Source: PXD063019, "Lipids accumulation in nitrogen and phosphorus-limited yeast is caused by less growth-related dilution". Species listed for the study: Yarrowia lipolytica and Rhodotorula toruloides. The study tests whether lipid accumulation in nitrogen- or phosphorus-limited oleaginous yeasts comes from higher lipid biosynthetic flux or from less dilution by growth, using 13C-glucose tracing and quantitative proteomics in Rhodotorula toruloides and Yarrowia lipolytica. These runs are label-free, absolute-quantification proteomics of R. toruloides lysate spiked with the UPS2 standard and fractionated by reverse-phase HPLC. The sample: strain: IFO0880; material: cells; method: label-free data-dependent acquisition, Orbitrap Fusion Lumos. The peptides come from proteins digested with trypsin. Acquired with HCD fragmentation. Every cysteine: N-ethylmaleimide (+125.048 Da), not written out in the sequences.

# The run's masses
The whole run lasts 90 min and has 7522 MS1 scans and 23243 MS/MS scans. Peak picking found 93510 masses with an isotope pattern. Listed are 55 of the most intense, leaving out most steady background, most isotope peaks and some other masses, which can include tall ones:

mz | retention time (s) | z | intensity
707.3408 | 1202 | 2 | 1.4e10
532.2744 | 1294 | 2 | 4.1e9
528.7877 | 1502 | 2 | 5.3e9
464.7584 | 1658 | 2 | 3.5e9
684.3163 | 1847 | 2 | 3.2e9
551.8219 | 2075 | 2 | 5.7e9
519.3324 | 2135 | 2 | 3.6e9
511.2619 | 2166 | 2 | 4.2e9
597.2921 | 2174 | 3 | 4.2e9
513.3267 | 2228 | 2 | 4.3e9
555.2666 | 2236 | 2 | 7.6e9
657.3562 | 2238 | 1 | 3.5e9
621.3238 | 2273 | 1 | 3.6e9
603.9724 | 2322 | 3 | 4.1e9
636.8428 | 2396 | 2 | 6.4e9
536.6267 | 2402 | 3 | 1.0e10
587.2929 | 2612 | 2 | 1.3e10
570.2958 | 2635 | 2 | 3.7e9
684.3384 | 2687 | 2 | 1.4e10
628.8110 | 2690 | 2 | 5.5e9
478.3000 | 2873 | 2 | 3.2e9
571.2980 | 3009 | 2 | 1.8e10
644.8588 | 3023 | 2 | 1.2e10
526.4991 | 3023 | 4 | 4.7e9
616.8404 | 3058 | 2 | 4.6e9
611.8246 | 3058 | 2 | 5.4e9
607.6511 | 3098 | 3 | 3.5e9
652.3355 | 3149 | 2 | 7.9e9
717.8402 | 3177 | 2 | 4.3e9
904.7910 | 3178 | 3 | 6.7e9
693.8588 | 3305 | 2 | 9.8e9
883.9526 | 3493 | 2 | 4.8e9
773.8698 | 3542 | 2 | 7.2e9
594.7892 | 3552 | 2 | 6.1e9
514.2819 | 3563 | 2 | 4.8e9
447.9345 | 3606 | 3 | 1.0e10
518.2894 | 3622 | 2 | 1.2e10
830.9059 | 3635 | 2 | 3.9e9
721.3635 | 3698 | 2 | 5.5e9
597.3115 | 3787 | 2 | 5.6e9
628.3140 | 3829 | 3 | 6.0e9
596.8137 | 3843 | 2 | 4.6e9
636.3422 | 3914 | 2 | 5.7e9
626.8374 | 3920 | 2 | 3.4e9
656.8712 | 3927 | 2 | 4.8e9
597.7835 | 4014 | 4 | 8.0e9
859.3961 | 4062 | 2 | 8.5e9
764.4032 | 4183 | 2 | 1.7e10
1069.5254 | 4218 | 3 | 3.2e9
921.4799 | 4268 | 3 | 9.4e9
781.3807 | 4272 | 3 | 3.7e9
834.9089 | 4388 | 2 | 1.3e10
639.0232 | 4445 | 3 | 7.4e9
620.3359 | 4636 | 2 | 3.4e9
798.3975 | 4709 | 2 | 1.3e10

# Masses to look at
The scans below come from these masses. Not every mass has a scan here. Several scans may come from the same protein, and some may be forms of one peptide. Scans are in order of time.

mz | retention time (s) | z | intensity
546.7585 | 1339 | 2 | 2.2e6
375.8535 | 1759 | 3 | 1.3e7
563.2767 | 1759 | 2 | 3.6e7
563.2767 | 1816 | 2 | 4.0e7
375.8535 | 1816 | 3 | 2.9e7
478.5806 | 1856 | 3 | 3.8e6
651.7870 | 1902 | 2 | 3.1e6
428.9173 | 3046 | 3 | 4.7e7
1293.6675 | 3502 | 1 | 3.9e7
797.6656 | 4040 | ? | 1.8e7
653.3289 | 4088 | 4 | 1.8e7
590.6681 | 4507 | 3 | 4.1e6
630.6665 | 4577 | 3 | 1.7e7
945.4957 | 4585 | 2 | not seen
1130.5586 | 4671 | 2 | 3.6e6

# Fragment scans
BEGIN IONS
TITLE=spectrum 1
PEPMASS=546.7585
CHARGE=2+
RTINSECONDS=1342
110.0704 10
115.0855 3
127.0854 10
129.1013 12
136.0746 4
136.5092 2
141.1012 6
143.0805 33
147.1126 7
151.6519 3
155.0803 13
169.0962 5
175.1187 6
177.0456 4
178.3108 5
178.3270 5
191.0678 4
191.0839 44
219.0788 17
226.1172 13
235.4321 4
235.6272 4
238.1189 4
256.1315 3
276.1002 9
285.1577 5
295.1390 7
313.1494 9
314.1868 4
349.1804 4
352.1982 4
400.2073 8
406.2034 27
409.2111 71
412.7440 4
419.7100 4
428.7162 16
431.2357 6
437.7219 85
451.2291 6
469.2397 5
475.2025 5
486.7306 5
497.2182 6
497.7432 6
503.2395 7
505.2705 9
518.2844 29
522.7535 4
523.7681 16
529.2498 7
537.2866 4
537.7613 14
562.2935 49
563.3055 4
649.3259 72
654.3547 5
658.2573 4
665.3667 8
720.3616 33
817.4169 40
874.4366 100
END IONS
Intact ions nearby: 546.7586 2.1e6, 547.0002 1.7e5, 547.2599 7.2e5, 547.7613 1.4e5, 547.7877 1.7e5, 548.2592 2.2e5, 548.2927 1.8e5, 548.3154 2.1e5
Peak identities: 175.1187 -> y1 +R; 349.1804 -> y3 +SS; 406.2034 -> y4 +G; 505.2705 -> y5 +V; 562.2935 -> y6 +G; 649.3259 -> y7 +S; 720.3616 -> y8 +A; 817.4169 -> y9 +P; 409.2111 -> y9++; 874.4366 -> y10 +G; 437.7219 -> y10++; 503.2395 -> y11++ +M; 219.0788 -> b2 +SM; 276.1002 -> b3 +G; 400.2073 -> y9-H2O++; 428.7162 -> y10-H2O++; 191.0839 -> a2; 127.0854 -> int. GP-CO; 141.1012 -> int. PA-CO; 155.0803 -> int. GP; 169.0962 -> int. PA; 226.1172 -> int. GPA; 313.1494 -> int. GPAS; 469.2397 -> int. PASGVG
Putative IDs:
#1 SMGPASGVGSSR 0.99

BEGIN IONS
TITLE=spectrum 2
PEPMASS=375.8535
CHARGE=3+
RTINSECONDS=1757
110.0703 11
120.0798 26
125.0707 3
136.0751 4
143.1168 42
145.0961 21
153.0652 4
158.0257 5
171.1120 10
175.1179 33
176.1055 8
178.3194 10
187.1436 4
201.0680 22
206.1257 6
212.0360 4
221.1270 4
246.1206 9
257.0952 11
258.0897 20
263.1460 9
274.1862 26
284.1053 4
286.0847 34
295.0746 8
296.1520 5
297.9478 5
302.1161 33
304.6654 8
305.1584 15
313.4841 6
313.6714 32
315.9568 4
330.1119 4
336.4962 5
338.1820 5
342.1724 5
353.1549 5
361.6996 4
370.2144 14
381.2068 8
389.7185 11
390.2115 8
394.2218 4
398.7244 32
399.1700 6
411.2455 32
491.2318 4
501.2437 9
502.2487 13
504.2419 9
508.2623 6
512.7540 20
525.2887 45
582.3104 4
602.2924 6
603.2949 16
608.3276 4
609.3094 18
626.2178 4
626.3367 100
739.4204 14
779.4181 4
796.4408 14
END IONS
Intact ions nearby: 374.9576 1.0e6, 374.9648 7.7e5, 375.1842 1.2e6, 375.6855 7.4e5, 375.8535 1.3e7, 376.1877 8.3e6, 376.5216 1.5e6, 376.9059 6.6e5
Peak identities: 175.1179 -> y1 +R; 274.1862 -> y2 +V; 411.2455 -> y3 +H; 206.1257 -> y3++; 525.2887 -> y4 +N; 263.1460 -> y4++; 626.3367 -> y5 +T; 313.6714 -> y5++; 739.4204 -> y6 +L; 370.2144 -> y6++; 796.4408 -> y7 +G; 398.7244 -> y7++; 512.7540 -> y8++ +C; 342.1724 -> y8+++; 330.1119 -> b2 +TC; 394.2218 -> y3-NH3; 508.2623 -> y4-NH3; 608.3276 -> y5-H2O; 609.3094 -> y5-NH3; 304.6654 -> y5-H2O++; 305.1584 -> y5-NH3++; 361.6996 -> y6-NH3++; 779.4181 -> y7-NH3; 389.7185 -> y7-H2O++; 390.2115 -> y7-NH3++; 504.2419 -> y8-NH3++; 302.1161 -> a2; 143.1168 -> int. GL-CO; 171.1120 -> int. GL; 258.0897 -> int. CG-CO; 286.0847 -> int. CG; 353.1549 -> int. TNH; 399.1700 -> int. CGL; 110.0703 -> immonium H
Putative IDs:
#1 TCGLTNHVR 0.99

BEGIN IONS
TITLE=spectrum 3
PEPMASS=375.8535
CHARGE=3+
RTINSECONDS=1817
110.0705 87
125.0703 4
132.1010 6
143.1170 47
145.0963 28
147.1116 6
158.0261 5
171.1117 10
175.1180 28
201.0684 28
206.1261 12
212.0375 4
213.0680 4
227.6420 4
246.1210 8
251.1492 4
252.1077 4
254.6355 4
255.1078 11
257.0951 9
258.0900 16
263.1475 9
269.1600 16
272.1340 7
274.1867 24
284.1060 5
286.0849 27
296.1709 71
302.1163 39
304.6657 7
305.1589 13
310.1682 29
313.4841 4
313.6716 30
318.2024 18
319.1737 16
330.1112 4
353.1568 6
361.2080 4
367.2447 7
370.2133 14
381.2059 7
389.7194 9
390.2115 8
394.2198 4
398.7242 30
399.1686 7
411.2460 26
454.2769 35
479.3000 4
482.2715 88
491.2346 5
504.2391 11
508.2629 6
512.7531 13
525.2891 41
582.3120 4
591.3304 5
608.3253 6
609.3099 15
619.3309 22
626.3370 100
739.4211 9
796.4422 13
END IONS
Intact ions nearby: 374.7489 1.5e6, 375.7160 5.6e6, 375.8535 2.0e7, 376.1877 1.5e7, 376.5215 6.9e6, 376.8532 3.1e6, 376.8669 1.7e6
Same precursor as scan 2. The peaks in common include scan 2's y4++, y5, y5++, y6, y6++, y7, y7++ and y8++.
Peak identities: 175.1180 -> y1 +R; 274.1867 -> y2 +V; 411.2460 -> y3 +H; 206.1261 -> y3++; 525.2891 -> y4 +N; 263.1475 -> y4++; 626.3370 -> y5 +T; 313.6716 -> y5++; 739.4211 -> y6 +L; 370.2133 -> y6++; 796.4422 -> y7 +G; 398.7242 -> y7++; 512.7531 -> y8++ +C; 330.1112 -> b2 +TC; 394.2198 -> y3-NH3; 508.2629 -> y4-NH3; 254.6355 -> y4-NH3++; 608.3253 -> y5-H2O; 609.3099 -> y5-NH3; 304.6657 -> y5-H2O++; 305.1589 -> y5-NH3++; 361.2080 -> y6-H2O++; 389.7194 -> y7-H2O++; 390.2115 -> y7-NH3++; 504.2391 -> y8-NH3++; 302.1163 -> a2; 143.1170 -> int. GL-CO; 171.1117 -> int. GL; 252.1077 -> int. NH; 258.0900 -> int. CG-CO; 286.0849 -> int. CG; 353.1568 -> int. TNH; 399.1686 -> int. CGL; 110.0705 -> immonium H
Putative IDs:
#1 TCGLTNHVR 0.99

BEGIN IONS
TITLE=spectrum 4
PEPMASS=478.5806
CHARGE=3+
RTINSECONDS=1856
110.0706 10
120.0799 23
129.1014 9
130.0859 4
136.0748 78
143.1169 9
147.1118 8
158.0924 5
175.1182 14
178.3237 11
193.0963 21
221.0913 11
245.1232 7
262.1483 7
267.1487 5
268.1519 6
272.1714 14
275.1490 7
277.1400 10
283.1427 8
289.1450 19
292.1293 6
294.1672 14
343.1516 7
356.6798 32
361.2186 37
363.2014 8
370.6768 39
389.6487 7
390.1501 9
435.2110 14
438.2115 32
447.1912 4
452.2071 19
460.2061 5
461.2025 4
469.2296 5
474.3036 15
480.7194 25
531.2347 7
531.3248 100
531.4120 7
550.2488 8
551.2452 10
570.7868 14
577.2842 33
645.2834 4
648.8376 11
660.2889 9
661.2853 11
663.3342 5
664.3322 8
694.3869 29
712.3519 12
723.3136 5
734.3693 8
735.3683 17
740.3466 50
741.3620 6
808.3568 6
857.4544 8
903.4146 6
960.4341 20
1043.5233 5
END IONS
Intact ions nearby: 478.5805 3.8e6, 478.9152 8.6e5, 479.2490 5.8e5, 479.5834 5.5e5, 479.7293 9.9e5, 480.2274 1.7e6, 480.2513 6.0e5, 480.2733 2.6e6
Peak identities: 175.1182 -> y1 +R; 262.1483 -> y2 +S; 361.2186 -> y3 +V; 474.3036 -> y4 +I; 531.3248 -> y5 +G; 694.3869 -> y6 +Y; 857.4544 -> y7 +Y; 1043.5233 -> y9 +GE; 570.7868 -> y10++ +P; 648.8376 -> y11++ +R; 294.1672 -> b2 +HR; 577.2842 -> b5 +PGE; 289.1450 -> b5++; 740.3466 -> b6 +Y; 370.6768 -> b6++; 903.4146 -> b7 +Y; 452.2071 -> b7++; 960.4341 -> b8 +G; 480.7194 -> b8++; 158.0924 -> y1-NH3; 245.1232 -> y2-NH3; 277.1400 -> b2-NH3; 723.3136 -> b6-NH3; 712.3519 -> a6; 193.0963 -> int. YG-CO; 221.0913 -> int. YG; 110.0706 -> immonium H; 136.0748 -> immonium Y
Putative IDs:
#1 HRPGEYYGIVSR 0.99

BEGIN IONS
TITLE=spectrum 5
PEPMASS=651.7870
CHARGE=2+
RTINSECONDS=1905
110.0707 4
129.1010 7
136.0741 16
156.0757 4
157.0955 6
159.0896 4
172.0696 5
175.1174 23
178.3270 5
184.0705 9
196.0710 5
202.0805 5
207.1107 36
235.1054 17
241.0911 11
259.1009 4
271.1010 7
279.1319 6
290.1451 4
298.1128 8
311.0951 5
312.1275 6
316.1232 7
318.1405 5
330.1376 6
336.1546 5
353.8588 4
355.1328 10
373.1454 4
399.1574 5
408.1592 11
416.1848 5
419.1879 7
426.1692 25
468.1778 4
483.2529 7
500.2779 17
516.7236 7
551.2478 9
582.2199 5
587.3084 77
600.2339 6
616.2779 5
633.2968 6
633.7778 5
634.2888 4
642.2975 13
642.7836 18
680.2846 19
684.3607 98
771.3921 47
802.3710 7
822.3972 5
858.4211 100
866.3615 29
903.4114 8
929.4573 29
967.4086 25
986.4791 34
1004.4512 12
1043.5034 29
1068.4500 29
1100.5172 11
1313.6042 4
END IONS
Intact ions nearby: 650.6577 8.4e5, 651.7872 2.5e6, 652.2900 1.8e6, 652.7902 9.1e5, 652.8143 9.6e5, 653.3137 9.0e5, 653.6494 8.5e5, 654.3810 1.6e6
Peak identities: 551.2478 -> y4; 680.2846 -> y5 +E; 866.3615 -> y6 +W; 967.4086 -> y7 +T; 1068.4500 -> y8 +T; 235.1054 -> b2 +AY; 336.1546 -> b3 +T; 129.1010 -> y1-H2O; 903.4114 -> y7-CH4SO; 1004.4512 -> y8-CH4SO; 318.1405 -> b3-H2O; 419.1879 -> b4-H2O; 207.1107 -> a2; 642.7836 -> precursor-H2O++; 136.0741 -> immonium Y; 159.0896 -> immonium W
Putative IDs:
#1 AYTTWEEM[Oxidation]QK 0.99

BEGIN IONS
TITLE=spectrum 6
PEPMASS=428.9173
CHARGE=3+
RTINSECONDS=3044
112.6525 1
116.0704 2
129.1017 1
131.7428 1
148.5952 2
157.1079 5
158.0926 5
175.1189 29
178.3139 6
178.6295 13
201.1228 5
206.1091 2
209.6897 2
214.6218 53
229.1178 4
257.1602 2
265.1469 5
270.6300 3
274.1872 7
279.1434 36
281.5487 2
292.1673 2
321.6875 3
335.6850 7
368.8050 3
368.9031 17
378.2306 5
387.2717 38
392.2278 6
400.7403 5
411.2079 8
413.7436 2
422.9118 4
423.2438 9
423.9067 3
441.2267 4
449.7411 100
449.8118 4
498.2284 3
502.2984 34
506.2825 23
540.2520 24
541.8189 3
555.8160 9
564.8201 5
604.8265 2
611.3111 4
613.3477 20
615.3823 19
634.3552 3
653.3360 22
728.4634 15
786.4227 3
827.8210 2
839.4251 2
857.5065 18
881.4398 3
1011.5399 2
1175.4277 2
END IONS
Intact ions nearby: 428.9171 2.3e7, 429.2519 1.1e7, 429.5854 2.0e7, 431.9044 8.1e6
Peak identities: 175.1189 -> y1 +R; 274.1872 -> y2 +V; 387.2717 -> y3 +L; 502.2984 -> y4 +D; 615.3823 -> y5 +L; 728.4634 -> y6 +L; 857.5065 -> y7 +E; 564.8201 -> y9++ +RD; 157.1079 -> b2++ +RR; 214.6218 -> b3++ +D; 279.1434 -> b4++ +E; 335.6850 -> b5++ +L; 392.2278 -> b6++ +L; 449.7411 -> b7++ +D; 506.2825 -> b8++ +L; 555.8160 -> b9++ +V; 158.0926 -> y1-NH3; 257.1602 -> y2-NH3; 148.5952 -> b2-NH3++; 411.2079 -> b3-NH3; 206.1091 -> b3-NH3++; 540.2520 -> b4-NH3; 270.6300 -> b4-NH3++; 653.3360 -> b5-NH3; 881.4398 -> b7-NH3; 441.2267 -> b7-NH3++; 422.9118 -> precursor-H2O+++; 423.2438 -> precursor-NH3+++; 201.1228 -> int. LD-CO; 229.1178 -> int. LD
Putative IDs:
#1 RRDELLDLVR 0.99

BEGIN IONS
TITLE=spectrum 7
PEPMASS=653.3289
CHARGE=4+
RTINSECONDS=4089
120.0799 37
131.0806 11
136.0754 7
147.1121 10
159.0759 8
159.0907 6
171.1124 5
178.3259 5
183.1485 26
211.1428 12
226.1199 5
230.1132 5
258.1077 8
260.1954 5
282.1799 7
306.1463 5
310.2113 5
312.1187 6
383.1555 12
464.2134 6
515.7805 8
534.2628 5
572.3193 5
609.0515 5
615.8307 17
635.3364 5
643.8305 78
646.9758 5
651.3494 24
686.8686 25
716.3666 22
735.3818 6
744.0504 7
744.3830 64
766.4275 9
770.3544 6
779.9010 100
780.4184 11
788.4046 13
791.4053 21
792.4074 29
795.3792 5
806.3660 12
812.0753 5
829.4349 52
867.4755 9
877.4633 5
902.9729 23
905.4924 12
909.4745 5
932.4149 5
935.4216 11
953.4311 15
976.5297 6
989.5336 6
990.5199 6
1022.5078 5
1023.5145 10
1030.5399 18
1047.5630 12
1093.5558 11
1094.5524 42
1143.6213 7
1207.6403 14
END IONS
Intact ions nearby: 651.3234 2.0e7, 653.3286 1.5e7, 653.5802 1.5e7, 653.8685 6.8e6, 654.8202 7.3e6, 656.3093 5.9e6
Peak identities: 147.1121 -> y1 +K; 766.4275 -> y7; 867.4755 -> y8 +T; 1030.5399 -> y9 +Y; 1143.6213 -> y10 +I; 572.3193 -> y10++; 615.8307 -> y11++ +S; 651.3494 -> y12++ +A; 686.8686 -> y13++ +A; 744.3830 -> y14++ +D; 779.9010 -> y15++ +A; 829.4349 -> y16++ +V; 902.9729 -> y17++ +F; 716.3666 -> y21+++; 159.0759 -> b2 +SA; 306.1463 -> b3 +F; 464.2134 -> b5 +GT; 806.3660 -> b9; 953.4311 -> b10 +F; 735.3818 -> y14-H2O++; 935.4216 -> b10-H2O; 131.0806 -> a2; 171.1124 -> int. VA; 230.1132 -> int. AAS; 258.1077 -> int. ADA; 120.0799 -> immonium F; 136.0754 -> immonium Y
Putative IDs:
#1 SAFGTPSSAFVADAASIYTGTAHRPK 0.99

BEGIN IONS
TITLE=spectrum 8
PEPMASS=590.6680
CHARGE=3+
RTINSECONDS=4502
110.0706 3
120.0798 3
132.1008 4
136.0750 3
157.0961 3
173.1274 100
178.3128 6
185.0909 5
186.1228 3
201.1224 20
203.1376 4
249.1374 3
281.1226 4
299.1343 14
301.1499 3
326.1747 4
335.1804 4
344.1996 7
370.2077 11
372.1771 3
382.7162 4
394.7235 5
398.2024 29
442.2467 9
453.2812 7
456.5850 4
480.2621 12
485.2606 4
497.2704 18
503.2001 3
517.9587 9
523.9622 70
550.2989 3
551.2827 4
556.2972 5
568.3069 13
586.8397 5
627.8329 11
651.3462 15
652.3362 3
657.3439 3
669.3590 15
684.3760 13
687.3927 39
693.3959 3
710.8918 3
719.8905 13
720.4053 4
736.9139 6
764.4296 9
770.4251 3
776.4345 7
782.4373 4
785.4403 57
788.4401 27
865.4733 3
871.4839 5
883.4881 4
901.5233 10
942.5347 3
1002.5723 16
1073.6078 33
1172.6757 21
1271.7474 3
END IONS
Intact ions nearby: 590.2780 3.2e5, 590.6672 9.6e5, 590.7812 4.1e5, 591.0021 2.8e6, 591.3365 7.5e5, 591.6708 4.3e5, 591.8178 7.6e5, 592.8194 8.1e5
Peak identities: 132.1008 -> y1 +L; 203.1376 -> y2 +A; 453.2812 -> y4 +HL; 687.3927 -> y6 +PH; 344.1996 -> y6++; 788.4401 -> y7 +T; 394.7235 -> y7++; 901.5233 -> y8 +I; 1002.5723 -> y9 +T; 1073.6078 -> y10 +A; 1172.6757 -> y11 +V; 586.8397 -> y11++; 1271.7474 -> y12 +V; 693.3959 -> y13++ +N; 736.9139 -> y14++ +S; 785.4403 -> y15++ +P; 523.9622 -> y15+++; 201.1224 -> b2 +SL; 770.4251 -> y7-H2O; 776.4345 -> y15-H2O++; 173.1274 -> a2; 157.0961 -> int. PS-CO; 185.0909 -> int. PS; 281.1226 -> int. PSN-H2O; 299.1343 -> int. PSN; 301.1499 -> int. SNV; 372.1771 -> int. PHH; 398.2024 -> int. PSNV; 485.2606 -> int. PHHL; 497.2704 -> int. PSNVV; 556.2972 -> int. PHHLA; 568.3069 -> int. PSNVVA; 110.0706 -> immonium H
Putative IDs:
#1 SLPSNVVATITPHHLAL 0.99

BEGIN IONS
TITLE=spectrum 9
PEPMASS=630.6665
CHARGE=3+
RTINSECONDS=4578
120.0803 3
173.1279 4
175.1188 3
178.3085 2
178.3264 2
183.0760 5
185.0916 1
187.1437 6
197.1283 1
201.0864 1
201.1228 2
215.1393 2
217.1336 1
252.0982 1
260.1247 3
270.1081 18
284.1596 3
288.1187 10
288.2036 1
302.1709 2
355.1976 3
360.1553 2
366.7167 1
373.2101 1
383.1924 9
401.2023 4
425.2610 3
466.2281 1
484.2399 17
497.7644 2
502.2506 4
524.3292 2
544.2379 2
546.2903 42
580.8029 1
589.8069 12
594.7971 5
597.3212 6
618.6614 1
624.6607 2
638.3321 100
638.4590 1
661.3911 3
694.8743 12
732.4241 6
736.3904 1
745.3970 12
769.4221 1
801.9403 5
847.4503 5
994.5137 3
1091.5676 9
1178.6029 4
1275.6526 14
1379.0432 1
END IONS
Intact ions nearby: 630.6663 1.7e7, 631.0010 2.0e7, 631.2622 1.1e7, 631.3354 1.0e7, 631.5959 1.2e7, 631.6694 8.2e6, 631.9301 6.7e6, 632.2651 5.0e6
Peak identities: 175.1188 -> y1 +R; 288.2036 -> y2 +L; 425.2610 -> y3 +H; 524.3292 -> y4 +V; 661.3911 -> y5 +H; 732.4241 -> y6 +A; 366.7167 -> y6++; 847.4503 -> y7 +D; 994.5137 -> y8 +F; 497.7644 -> y8++; 1091.5676 -> y9 +P; 546.2903 -> y9++; 1178.6029 -> y10 +S; 589.8069 -> y10++; 1275.6526 -> y11 +P; 638.3321 -> y11++; 694.8743 -> y12++ +I; 745.3970 -> y13++ +T; 801.9403 -> y14++ +I; 201.0864 -> b2 +[Acetyl]-SA; 288.1187 -> b3 +S; 401.2023 -> b4 +I; 502.2506 -> b5 +T; 580.8029 -> y10-H2O++; 736.3904 -> y13-H2O++; 183.0760 -> b2-H2O; 270.1081 -> b3-H2O; 383.1924 -> b4-H2O; 484.2399 -> b5-H2O; 597.3212 -> b6-H2O; 260.1247 -> a3; 373.2101 -> a4; 624.6607 -> precursor-H2O+++; 173.1279 -> int. SI-CO; 185.0916 -> int. PS; 187.1437 -> int. IT-CO; 197.1283 -> int. IT-H2O; 201.1228 -> int. SI; 215.1393 -> int. IT; 284.1596 -> int. SIT-H2O; 302.1709 -> int. SIT; 360.1553 -> int. PFD; 544.2379 -> int. PSPFD; 120.0803 -> immonium F
Putative IDs:
#1 [Acetyl]-SASITIPSPFDAHVHLR 0.99

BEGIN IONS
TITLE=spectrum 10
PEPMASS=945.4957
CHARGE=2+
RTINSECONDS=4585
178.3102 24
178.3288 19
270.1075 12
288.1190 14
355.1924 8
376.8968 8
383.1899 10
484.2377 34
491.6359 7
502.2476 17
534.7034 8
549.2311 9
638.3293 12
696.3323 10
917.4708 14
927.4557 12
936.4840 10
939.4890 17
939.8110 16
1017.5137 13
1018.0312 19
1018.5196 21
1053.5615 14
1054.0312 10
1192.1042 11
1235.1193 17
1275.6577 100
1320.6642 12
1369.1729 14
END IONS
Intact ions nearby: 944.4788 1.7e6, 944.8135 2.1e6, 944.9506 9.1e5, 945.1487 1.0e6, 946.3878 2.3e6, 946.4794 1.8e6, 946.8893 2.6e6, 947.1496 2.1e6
Same neutral mass as scan 9, at another charge and at about the same time. Recurring here: scan 9's b3, b5, y11 and y11++.
Peak identities: 1275.6577 -> y11; 638.3293 -> y11++; 288.1190 -> b3 +[Acetyl]-SAS; 502.2476 -> b5 +IT; 270.1075 -> b3-H2O; 383.1899 -> b4-H2O; 484.2377 -> b5-H2O; 936.4840 -> precursor-H2O++
Putative IDs:
#1 [Acetyl]-SASITIPSPFDAHVHLR 0.60
#2 other 0.40

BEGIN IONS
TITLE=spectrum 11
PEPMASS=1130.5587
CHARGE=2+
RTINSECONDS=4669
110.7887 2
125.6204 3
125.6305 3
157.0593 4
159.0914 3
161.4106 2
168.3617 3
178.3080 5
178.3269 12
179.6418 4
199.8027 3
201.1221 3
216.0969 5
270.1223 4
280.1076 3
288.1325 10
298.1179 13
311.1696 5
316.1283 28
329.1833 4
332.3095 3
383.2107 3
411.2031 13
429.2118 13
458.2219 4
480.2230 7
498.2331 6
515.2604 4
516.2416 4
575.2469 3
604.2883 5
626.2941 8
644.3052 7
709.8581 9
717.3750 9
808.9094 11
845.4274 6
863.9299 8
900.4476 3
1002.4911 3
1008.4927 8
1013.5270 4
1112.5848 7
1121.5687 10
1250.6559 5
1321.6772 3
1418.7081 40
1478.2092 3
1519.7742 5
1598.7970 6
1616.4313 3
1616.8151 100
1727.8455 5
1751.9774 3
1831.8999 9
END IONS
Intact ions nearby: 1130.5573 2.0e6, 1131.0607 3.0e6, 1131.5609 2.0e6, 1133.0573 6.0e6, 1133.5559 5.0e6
Peak identities: 604.2883 -> y5; 717.3750 -> y6 +L; 845.4274 -> y7 +Q; 1008.4927 -> y8 +Y; 1121.5687 -> y9 +L; 1321.6772 -> y11 +AE; 1418.7081 -> y12 +P; 709.8581 -> y12++; 1519.7742 -> y13 +T; 1616.8151 -> y14 +P; 808.9094 -> y14++; 1831.8999 -> y16 +SQ; 316.1283 -> b2 +EW; 429.2118 -> b3 +L; 516.2416 -> b4 +S; 644.3052 -> b5 +Q; 329.1833 -> y3-H2O; 458.2219 -> y4-NH3; 1598.7970 -> y14-H2O; 1727.8455 -> y15-NH3; 863.9299 -> y15-H2O++; 298.1179 -> b2-H2O; 411.2031 -> b3-H2O; 498.2331 -> b4-H2O; 626.2941 -> b5-H2O; 288.1325 -> a2; 201.1221 -> int. LS; 216.0969 -> int. SQ; 515.2604 -> int. WLSQ; 159.0914 -> immonium W
Putative IDs:
#1 EWLSQPTPAELYQLEQAEK 0.99

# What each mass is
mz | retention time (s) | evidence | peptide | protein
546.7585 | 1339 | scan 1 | SMGPASGVGSSR | BY PROTMAP: gi|342319447|gb|EGU11395.1| DEAH box polypeptide 36 [Rhodotorula glutinis ATCC 204091] (A0A0K3CT09)
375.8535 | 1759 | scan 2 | TCGLTNHVR | a variant or close relative of GDP-mannose 4,6 dehydratase (A0A2S9ZYL1)
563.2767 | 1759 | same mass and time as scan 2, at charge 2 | TCGLTNHVR | a variant or close relative of GDP-mannose 4,6 dehydratase (A0A2S9ZYL1)
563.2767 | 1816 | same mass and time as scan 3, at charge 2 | TCGLTNHVR | a variant or close relative of GDP-mannose 4,6 dehydratase (A0A2S9ZYL1)
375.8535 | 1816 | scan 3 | TCGLTNHVR | a variant or close relative of GDP-mannose 4,6 dehydratase (A0A2S9ZYL1)
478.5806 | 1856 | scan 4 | HRPGEYYGIVSR | BY PROTMAP: gi|342319447|gb|EGU11395.1| DEAH box polypeptide 36 [Rhodotorula glutinis ATCC 204091] (A0A0K3CT09)
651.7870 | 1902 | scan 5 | AYTTWEEM[Oxidation]QK | BY PROTMAP: gi|342319447|gb|EGU11395.1| DEAH box polypeptide 36 [Rhodotorula glutinis ATCC 204091] (A0A0K3CT09)
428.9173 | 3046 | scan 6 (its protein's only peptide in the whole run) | RRDELLDLVR | Proteophosphoglycan ppg4 (A0A0K3CN19) (rests on one peptide)
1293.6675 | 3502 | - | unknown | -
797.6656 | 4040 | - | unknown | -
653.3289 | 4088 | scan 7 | SAFGTPSSAFVADAASIYTGTAHRPK | BY PROTMAP: gi|342319447|gb|EGU11395.1| DEAH box polypeptide 36 [Rhodotorula glutinis ATCC 204091] (A0A0K3CT09)
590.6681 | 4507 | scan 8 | SLPSNVVATITPHHLAL | BY PROTMAP: gi|472587012|gb|EMS24511.1| dihydroorotase [Rhodosporidium toruloides NP11] gi|647394803|emb|CDR36037.1| RHTO0S01e12794g1_1 [Rhodosporidium toruloides] (A0A0K3C8W9)
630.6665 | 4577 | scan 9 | [Acetyl]-SASITIPSPFDAHVHLR | BY PROTMAP: gi|472587012|gb|EMS24511.1| dihydroorotase [Rhodosporidium toruloides NP11] gi|647394803|emb|CDR36037.1| RHTO0S01e12794g1_1 [Rhodosporidium toruloides] (A0A0K3C8W9)
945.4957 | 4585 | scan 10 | [Acetyl]-SASITIPSPFDAHVHLR (uncertain) | BY PROTMAP: gi|472587012|gb|EMS24511.1| dihydroorotase [Rhodosporidium toruloides NP11] gi|647394803|emb|CDR36037.1| RHTO0S01e12794g1_1 [Rhodosporidium toruloides] (A0A0K3C8W9), if the peptide is right
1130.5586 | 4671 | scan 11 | EWLSQPTPAELYQLEQAEK | BY PROTMAP: gi|342319447|gb|EGU11395.1| DEAH box polypeptide 36 [Rhodotorula glutinis ATCC 204091] (A0A0K3CT09)

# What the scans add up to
- Scans 1, 4, 5, 7 and 11: 5 peptides of BY PROTMAP: gi|342319447|gb|EGU11395.1| DEAH box polypeptide 36 [Rhodotorula glutinis ATCC 204091] (FGENESH: predicted gene_13.27, A0A0K3CT09). These scans cover residues 918-929, 1077-1086, 1377-1388, 1622-1647 and 2249-2267 of its 2277 residues.
- Scans 8 and 9: 2 peptides of BY PROTMAP: gi|472587012|gb|EMS24511.1| dihydroorotase [Rhodosporidium toruloides NP11] gi|647394803|emb|CDR36037.1| RHTO0S01e12794g1_1 [Rhodosporidium toruloides] (FGENESH: predicted gene_2.338, A0A0K3C8W9). These scans cover residues 39-55 and 226-242 of its 410 residues. Scan 10 may belong here too.